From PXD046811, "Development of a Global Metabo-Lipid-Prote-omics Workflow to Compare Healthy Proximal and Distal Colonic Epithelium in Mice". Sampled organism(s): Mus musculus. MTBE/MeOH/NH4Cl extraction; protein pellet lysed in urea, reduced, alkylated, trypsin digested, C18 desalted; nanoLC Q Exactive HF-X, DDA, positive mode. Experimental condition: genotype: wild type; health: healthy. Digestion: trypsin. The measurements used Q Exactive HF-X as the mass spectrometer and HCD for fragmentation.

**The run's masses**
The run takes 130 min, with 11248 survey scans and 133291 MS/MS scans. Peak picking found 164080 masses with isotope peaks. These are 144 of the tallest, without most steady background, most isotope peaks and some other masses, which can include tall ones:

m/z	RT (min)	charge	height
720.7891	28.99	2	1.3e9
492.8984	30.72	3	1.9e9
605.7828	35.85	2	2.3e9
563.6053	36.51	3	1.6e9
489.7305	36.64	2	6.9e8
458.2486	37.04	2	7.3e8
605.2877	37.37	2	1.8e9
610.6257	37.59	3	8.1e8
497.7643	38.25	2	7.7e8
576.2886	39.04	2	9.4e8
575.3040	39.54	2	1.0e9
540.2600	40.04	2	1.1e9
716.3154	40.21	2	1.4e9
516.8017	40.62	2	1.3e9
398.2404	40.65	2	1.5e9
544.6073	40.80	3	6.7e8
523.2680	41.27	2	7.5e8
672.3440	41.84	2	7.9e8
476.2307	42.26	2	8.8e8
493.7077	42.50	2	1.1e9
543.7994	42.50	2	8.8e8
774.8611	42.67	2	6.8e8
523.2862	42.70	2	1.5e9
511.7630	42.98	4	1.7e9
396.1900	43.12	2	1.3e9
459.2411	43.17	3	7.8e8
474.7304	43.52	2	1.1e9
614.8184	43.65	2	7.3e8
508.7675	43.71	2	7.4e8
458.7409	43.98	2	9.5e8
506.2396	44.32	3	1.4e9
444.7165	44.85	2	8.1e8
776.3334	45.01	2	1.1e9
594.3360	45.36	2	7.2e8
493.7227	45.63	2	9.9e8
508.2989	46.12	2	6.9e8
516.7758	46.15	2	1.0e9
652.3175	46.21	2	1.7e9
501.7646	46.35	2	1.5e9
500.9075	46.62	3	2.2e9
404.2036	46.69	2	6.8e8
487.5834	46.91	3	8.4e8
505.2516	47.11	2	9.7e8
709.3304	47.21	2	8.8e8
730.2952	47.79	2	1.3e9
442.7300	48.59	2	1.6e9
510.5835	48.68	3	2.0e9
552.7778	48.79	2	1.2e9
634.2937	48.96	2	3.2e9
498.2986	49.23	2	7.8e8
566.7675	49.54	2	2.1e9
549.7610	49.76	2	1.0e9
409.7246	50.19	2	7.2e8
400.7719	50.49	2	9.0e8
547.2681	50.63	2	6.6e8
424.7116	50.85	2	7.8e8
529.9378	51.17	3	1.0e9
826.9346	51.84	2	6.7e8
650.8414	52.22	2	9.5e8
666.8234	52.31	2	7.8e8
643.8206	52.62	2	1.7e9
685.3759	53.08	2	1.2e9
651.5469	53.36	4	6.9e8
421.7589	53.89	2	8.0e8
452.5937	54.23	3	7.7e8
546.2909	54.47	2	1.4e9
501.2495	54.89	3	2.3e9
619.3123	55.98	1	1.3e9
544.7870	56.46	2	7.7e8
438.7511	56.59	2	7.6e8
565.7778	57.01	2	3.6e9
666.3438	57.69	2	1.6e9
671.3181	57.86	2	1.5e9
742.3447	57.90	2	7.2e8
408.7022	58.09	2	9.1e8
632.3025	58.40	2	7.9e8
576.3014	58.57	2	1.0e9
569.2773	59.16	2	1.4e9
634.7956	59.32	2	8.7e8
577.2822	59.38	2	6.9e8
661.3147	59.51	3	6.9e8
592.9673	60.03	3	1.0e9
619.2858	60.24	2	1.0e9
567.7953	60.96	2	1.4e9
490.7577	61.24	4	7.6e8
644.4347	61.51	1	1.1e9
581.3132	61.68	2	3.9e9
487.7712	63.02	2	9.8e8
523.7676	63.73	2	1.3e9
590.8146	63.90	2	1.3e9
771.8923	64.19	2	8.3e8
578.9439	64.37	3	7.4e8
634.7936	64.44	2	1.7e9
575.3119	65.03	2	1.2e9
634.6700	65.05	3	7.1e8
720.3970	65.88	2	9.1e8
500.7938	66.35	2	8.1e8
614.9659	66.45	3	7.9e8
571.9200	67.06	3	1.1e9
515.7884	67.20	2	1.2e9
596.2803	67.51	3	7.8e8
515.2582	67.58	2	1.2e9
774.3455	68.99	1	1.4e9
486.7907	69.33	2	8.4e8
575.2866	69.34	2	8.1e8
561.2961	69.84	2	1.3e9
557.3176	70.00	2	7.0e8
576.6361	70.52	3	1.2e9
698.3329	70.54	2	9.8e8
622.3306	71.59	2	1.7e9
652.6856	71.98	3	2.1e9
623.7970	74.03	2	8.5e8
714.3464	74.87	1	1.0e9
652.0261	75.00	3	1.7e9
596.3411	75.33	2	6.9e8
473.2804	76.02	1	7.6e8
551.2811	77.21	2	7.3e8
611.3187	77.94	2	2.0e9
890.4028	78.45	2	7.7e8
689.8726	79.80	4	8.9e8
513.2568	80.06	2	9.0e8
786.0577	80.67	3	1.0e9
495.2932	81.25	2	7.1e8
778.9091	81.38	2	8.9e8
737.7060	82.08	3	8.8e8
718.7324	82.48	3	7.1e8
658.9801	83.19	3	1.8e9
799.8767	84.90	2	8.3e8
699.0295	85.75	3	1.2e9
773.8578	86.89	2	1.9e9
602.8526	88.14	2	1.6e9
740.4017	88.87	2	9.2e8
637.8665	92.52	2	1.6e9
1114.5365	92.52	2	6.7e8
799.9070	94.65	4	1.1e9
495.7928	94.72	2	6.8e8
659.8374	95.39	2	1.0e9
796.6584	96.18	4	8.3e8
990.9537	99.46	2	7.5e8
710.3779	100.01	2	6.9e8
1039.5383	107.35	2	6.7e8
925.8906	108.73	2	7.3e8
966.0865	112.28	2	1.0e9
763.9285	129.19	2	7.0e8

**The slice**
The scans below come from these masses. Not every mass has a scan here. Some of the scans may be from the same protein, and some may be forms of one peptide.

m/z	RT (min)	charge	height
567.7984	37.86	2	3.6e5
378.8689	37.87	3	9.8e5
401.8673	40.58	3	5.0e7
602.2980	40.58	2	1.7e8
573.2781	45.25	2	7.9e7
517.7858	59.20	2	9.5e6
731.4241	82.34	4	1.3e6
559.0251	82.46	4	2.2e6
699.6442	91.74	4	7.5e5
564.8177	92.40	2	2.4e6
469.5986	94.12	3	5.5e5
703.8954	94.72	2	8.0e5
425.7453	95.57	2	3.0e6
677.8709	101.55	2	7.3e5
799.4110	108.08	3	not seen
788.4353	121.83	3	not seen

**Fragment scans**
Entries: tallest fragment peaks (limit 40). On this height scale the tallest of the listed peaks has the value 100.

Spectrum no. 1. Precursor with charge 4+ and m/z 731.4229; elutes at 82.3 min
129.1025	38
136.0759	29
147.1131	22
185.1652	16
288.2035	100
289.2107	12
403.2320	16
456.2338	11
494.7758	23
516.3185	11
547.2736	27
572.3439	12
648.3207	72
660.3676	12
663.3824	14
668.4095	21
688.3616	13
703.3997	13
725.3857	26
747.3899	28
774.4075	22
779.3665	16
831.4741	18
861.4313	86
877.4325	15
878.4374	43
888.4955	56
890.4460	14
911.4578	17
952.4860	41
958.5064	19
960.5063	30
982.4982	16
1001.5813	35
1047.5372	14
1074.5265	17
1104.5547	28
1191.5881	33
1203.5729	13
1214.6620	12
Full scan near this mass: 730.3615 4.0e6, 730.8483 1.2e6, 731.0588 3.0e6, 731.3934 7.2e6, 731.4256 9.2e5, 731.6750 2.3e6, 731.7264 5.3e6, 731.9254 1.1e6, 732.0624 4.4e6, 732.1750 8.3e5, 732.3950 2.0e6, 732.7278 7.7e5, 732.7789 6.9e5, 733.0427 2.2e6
Interpreted peaks:
mz,ion
147.1131,y1
703.3997,y8
494.7758,y11^2
129.1025,y1-H2O
185.1652,a2
Peptide: VIQLNREELSSLKPILTPSTGAGVGSKK
P(correct): 0.60
Lower-ranked matches: another sequence or form, 0.40
Protein: Collagen alpha-3(VI) chain (Col6a3, E9PWQ3), if the peptide is right

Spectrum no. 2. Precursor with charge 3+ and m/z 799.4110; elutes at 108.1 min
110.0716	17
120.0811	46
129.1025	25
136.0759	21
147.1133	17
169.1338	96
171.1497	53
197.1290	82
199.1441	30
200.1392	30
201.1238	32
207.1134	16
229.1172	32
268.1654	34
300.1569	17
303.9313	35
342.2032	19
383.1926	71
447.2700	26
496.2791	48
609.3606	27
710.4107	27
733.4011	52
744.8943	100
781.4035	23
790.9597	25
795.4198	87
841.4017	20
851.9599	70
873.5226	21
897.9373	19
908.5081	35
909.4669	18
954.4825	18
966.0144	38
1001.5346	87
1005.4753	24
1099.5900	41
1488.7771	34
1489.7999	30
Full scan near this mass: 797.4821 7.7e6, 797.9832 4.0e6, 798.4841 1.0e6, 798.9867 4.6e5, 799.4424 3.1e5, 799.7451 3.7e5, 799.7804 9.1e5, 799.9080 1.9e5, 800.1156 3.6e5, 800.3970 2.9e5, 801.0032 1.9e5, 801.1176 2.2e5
Interpreted peaks:
mz,ion
795.4198,y6
909.4669,y7
841.4017,y15^2
897.9373,y16^2
954.4825,y17^2
229.1172,b2
342.2032,b3
201.1238,a2
120.0811,imm F
136.0759,imm Y
Peptide: DIIFLLDGSDNVGKNNFPYVR
P(correct): 0.90
Protein: Collagen alpha-3(VI) chain (Col6a3, E9PWQ3)

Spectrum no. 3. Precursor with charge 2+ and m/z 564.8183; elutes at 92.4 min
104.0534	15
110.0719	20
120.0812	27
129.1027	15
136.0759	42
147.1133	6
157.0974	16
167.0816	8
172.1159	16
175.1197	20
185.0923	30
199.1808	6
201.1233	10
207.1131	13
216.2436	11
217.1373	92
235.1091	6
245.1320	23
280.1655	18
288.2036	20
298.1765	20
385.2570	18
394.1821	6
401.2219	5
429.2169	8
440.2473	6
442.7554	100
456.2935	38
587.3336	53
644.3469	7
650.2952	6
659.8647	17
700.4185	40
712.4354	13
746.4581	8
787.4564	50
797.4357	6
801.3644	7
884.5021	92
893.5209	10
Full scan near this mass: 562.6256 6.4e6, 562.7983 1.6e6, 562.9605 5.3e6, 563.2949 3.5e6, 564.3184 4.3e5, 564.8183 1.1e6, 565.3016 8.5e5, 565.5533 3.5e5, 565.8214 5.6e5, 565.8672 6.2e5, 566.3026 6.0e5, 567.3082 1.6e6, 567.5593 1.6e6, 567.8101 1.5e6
Interpreted peaks:
mz,ion
175.1197,y1
288.2036,y2
385.2570,y3
456.2935,y4
587.3336,y5
700.4185,y6
787.4564,y7
884.5021,y8
442.7554,y8^2
245.1320,b2
429.2169,b4
217.1373,a2
401.2219,a4
157.0974,int PS-CO
167.0816,int PS-H2O
185.0923,int PS
201.1233,int SL
280.1655,int LPS-H2O
298.1765,int LPS
104.0534,imm M
Peptide: MLPSLMAPLR
P(correct): 0.99
Protein: Collagen alpha-3(VI) chain (Col6a3, E9PWQ3)

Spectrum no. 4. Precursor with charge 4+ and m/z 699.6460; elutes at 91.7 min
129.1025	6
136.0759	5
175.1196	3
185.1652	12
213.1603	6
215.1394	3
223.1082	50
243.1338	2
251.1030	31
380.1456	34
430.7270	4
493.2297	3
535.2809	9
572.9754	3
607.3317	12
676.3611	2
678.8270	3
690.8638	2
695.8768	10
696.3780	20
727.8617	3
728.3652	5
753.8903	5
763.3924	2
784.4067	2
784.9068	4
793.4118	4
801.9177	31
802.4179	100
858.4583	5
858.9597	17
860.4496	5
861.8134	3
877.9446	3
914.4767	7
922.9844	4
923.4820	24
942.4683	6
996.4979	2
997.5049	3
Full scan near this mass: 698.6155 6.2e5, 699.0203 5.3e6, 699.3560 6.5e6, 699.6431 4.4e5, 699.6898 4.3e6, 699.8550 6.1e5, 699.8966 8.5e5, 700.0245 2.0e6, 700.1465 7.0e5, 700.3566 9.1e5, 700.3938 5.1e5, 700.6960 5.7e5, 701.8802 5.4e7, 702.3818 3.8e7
Interpreted peaks:
mz,ion
676.3611,y8
763.3924,y9
860.4496,y10
430.7270,y10^2
213.1603,b2
129.1025,y1-H2O
185.1652,a2
Peptide: VIQLNREELSSLKPILTPSTGAGVGSK isolated at M+1
P(correct): 0.25
Lower-ranked matches: VIQLN[Deamidated]REELSSLKPILTPSTGAGVGSK, 0.25; another sequence or form, 0.50
Protein: Collagen alpha-3(VI) chain (Col6a3, E9PWQ3), if the peptide is right

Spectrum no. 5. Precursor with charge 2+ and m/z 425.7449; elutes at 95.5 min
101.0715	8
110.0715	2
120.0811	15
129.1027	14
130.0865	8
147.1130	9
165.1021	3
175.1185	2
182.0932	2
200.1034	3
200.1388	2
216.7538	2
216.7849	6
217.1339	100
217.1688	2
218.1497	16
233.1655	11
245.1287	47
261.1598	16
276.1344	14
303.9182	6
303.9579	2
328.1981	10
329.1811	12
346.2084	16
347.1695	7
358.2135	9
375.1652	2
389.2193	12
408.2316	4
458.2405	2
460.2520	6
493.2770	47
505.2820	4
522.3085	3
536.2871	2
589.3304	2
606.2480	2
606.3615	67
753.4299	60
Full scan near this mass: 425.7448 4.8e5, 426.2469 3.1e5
Interpreted peaks:
mz,ion
147.1130,y1
218.1497,y2
346.2084,y3
493.2770,y4
606.3615,y5
753.4299,y6
245.1287,b2
358.2135,b3
505.2820,b4
129.1027,y1-H2O
130.0865,y1-NH3
200.1388,y2-H2O
328.1981,y3-H2O
329.1811,y3-NH3
589.3304,y5-NH3
217.1339,a2
200.1034,int QA
233.1655,int FI-CO
261.1598,int FI
276.1344,int FQ
347.1695,int FQA
389.2193,int IFQ
408.2316,int FIF
536.2871,int FIFQ
101.0715,imm Q
120.0811,imm F
Peptide: PFIFQAK
P(correct): 0.99
Protein: Collagen alpha-3(VI) chain (Col6a3, E9PWQ3)

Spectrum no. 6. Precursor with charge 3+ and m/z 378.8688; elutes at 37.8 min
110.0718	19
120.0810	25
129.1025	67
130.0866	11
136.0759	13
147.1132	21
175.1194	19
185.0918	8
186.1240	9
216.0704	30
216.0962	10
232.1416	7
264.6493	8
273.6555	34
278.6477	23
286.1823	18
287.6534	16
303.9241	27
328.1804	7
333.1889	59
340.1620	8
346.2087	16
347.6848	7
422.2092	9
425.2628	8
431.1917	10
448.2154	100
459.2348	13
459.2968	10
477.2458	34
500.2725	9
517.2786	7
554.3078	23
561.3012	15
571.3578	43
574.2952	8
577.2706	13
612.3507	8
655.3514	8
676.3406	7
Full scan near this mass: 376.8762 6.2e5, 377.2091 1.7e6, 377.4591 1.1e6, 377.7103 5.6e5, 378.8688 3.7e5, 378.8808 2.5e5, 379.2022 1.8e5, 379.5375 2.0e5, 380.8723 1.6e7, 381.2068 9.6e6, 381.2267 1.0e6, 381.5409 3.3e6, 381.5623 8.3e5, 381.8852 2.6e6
Interpreted peaks:
mz,ion
175.1194,y1
232.1416,y2
448.2154,y4
561.3012,y5
333.1889,b3
477.2458,b5
574.2952,b6
287.6534,b6^2
431.1917,y4-NH3
216.0962,y4-NH3^2
459.2348,b5-H2O
278.6477,b6-H2O^2
185.0918,int SP
186.1240,int KG
120.0810,imm F
Peptide: FKGGSPLN[Deamidated]TGR
P(correct): 0.98
Protein: Collagen alpha-3(VI) chain (Col6a3, E9PWQ3)

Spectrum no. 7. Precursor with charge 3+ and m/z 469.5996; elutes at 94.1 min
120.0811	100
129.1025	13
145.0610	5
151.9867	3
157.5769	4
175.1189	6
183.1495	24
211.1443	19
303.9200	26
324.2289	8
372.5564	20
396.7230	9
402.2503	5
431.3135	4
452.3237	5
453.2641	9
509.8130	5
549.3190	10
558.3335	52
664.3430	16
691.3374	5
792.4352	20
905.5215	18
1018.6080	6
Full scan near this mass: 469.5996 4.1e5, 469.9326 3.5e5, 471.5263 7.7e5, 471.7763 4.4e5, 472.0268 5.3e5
Interpreted peaks:
mz,ion
175.1189,y1
402.2503,y3
549.3190,y4
664.3430,y5
792.4352,y6
396.7230,y6^2
905.5215,y7
453.2641,y7^2
1018.6080,y8
558.3335,y9^2
372.5564,y9^3
145.0610,b2
183.1495,int PL-CO
211.1443,int PL
324.2289,int PLL
452.3237,int PLLK
120.0811,imm F
Peptide: SGFPLLKDFVQR
P(correct): 0.99
Protein: Collagen alpha-3(VI) chain (Col6a3, E9PWQ3)

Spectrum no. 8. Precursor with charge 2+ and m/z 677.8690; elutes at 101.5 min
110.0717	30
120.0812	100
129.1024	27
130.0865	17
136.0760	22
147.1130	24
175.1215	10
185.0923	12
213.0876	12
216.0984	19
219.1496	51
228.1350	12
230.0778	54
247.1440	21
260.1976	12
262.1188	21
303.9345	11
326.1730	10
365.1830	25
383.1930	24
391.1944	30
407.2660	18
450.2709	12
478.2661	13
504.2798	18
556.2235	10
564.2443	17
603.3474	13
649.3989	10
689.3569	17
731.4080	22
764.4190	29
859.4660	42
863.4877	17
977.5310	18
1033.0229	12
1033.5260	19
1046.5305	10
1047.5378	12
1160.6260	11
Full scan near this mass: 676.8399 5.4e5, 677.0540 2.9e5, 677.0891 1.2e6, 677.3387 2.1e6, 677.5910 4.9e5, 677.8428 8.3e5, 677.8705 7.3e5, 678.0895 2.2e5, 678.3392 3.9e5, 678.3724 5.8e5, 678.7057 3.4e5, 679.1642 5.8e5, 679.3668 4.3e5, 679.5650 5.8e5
Interpreted peaks:
mz,ion
175.1215,y1
391.1944,y3
504.2798,y4
603.3474,y5
731.4080,y6
859.4660,y7
383.1930,b4
365.1830,b4-H2O
478.2661,b5-H2O
Peptide: ELGT[Dehydrated]IQQVISER
P(correct): 0.50
Lower-ranked matches: E[Dehydrated]LGTIQQVISER, 0.35; another sequence or form, 0.15
Protein: Collagen alpha-3(VI) chain (Col6a3, E9PWQ3)

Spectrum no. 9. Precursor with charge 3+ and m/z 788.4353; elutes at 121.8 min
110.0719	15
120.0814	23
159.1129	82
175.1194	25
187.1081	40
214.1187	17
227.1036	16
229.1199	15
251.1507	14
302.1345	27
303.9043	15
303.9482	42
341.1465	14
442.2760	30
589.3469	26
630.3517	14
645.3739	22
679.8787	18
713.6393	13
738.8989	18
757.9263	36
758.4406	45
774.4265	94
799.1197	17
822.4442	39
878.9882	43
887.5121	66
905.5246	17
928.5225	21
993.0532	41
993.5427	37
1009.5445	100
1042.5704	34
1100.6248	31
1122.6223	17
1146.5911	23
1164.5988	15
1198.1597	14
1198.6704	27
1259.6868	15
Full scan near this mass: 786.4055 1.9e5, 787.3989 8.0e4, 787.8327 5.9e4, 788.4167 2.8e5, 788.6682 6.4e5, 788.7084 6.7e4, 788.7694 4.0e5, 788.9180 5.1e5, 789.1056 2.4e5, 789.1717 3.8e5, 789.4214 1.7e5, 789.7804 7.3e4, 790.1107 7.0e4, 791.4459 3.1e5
Interpreted peaks:
mz,ion
175.1194,y1
442.2760,y4
589.3469,y5
774.4265,y7
887.5121,y8
1100.6248,y10
645.3739,b5
905.5246,b7
1164.5988,b10
738.8989,b13^2
1146.5911,b10-H2O
120.0814,imm F
Peptide: RDILFLFDGSVNVLGQFPAVR
P(correct): 0.90
Protein: Collagen alpha-3(VI) chain (Col6a3, E9PWQ3)

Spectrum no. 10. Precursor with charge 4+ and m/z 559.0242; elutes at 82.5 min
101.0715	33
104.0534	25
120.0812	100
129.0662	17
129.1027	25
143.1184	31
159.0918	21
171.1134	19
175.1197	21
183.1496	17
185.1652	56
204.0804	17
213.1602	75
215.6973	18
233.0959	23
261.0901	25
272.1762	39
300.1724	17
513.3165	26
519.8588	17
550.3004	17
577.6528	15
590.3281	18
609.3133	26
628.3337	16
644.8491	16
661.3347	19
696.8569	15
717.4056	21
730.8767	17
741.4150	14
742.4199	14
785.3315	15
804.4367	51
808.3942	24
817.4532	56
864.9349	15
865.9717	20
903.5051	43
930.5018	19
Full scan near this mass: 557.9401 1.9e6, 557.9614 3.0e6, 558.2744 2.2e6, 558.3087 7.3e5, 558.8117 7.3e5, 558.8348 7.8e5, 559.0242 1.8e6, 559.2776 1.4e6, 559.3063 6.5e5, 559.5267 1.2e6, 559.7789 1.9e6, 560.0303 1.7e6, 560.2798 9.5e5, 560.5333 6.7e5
Interpreted peaks:
mz,ion
175.1197,y1
808.3942,y14^2
864.9349,y15^2
609.3133,y16^3
261.0901,b2
233.0959,a2
101.0715,imm Q
104.0534,imm M
120.0812,imm F
Peptide: MEFPLN[Deamidated]AHFSKDEVQNAVR
P(correct): 0.35
Lower-ranked matches: MEFPLNAHFSKDEVQN[Deamidated]AVR, 0.25; another sequence or form, 0.40
Protein: Collagen alpha-3(VI) chain (Col6a3, E9PWQ3), if the peptide is right

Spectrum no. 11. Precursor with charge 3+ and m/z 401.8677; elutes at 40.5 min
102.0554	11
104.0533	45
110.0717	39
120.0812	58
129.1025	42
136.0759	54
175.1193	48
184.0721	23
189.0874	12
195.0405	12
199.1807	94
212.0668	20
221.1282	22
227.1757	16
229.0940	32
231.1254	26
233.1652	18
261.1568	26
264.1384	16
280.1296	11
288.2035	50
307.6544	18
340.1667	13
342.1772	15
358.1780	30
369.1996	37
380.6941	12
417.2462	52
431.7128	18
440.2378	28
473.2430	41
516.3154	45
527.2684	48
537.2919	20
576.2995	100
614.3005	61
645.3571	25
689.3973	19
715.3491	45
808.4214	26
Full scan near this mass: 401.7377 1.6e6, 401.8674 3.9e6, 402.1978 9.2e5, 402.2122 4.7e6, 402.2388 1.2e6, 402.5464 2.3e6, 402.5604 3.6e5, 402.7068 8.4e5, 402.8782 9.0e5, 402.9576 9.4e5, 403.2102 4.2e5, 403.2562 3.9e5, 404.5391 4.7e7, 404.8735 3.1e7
Interpreted peaks:
mz,ion
175.1193,y1
369.1996,y3
440.2378,y4
527.2684,y5
264.1384,y5^2
614.3005,y6
307.6544,y6^2
715.3491,y7
358.1780,y7^2
431.7128,y8^2
229.0940,b2
342.1772,b3
212.0668,b2-NH3
110.0717,imm H
120.0812,imm F
Peptide: NNLFTSSAGHR
P(correct): 0.99
Protein: Collagen alpha-3(VI) chain (Col6a3, E9PWQ3)

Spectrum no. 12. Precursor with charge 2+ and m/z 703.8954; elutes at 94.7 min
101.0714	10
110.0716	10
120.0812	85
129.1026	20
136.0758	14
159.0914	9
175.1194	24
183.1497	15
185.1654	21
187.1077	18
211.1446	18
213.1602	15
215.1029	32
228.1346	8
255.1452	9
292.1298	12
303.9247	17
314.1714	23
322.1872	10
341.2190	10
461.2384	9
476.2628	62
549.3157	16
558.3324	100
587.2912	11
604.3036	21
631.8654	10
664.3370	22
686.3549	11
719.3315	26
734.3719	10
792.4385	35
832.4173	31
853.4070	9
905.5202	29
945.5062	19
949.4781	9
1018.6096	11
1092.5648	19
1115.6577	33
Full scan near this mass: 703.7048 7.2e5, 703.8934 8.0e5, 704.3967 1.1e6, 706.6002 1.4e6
The same neutral mass as scan 7, in a different charge state. The peaks in common include scan 7's y1, y4, y5, y6, y7, y8 and y9^2.
Interpreted peaks:
mz,ion
175.1194,y1
549.3157,y4
664.3370,y5
792.4385,y6
905.5202,y7
1018.6096,y8
1115.6577,y9
558.3324,y9^2
631.8654,y10^2
292.1298,b3
183.1497,int PL-CO
211.1446,int PL
228.1346,int VQ
101.0714,imm Q
120.0812,imm F
Peptide: SGFPLLKDFVQR
P(correct): 0.99
Protein: Collagen alpha-3(VI) chain (Col6a3, E9PWQ3)

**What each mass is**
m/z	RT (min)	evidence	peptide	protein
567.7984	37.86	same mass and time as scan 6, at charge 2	FKGGSPLN[Deamidated]TGR	Col6a3
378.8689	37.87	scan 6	FKGGSPLN[Deamidated]TGR	Col6a3
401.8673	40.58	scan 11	NNLFTSSAGHR	Col6a3
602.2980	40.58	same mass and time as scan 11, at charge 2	NNLFTSSAGHR	Col6a3
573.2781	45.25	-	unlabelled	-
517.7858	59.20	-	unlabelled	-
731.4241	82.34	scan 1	VIQLNREELSSLKPILTPSTGAGVGSKK (uncertain)	Col6a3, if the peptide is right
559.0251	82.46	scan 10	MEFPLN[Deamidated]AHFSKDEVQNAVR (only a guess)	Col6a3, if the peptide is right
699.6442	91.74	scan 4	VIQLNREELSSLKPILTPSTGAGVGSK isolated at M+1 (only a guess)	Col6a3, if the peptide is right
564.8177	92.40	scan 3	MLPSLMAPLR	Col6a3
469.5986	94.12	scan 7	SGFPLLKDFVQR	Col6a3
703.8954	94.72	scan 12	SGFPLLKDFVQR	Col6a3
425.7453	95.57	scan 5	PFIFQAK	Col6a3
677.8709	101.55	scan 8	ELGT[Dehydrated]IQQVISER (site uncertain)	Col6a3
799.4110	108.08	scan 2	DIIFLLDGSDNVGKNNFPYVR	Col6a3
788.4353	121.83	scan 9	RDILFLFDGSVNVLGQFPAVR	Col6a3

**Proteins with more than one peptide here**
- Scans 2, 3, 5, 6, 7, 8, 9, 11 and 12: 8 peptides of Collagen alpha-3(VI) chain (Col6a3, E9PWQ3). These scans cover residues 533-543, 615-624, 638-658, 835-855, 969-975, 1039-1050, 1190-1201 and 1505-1515 of its 3284 residues. Scans 1, 4 and 10 may belong here too.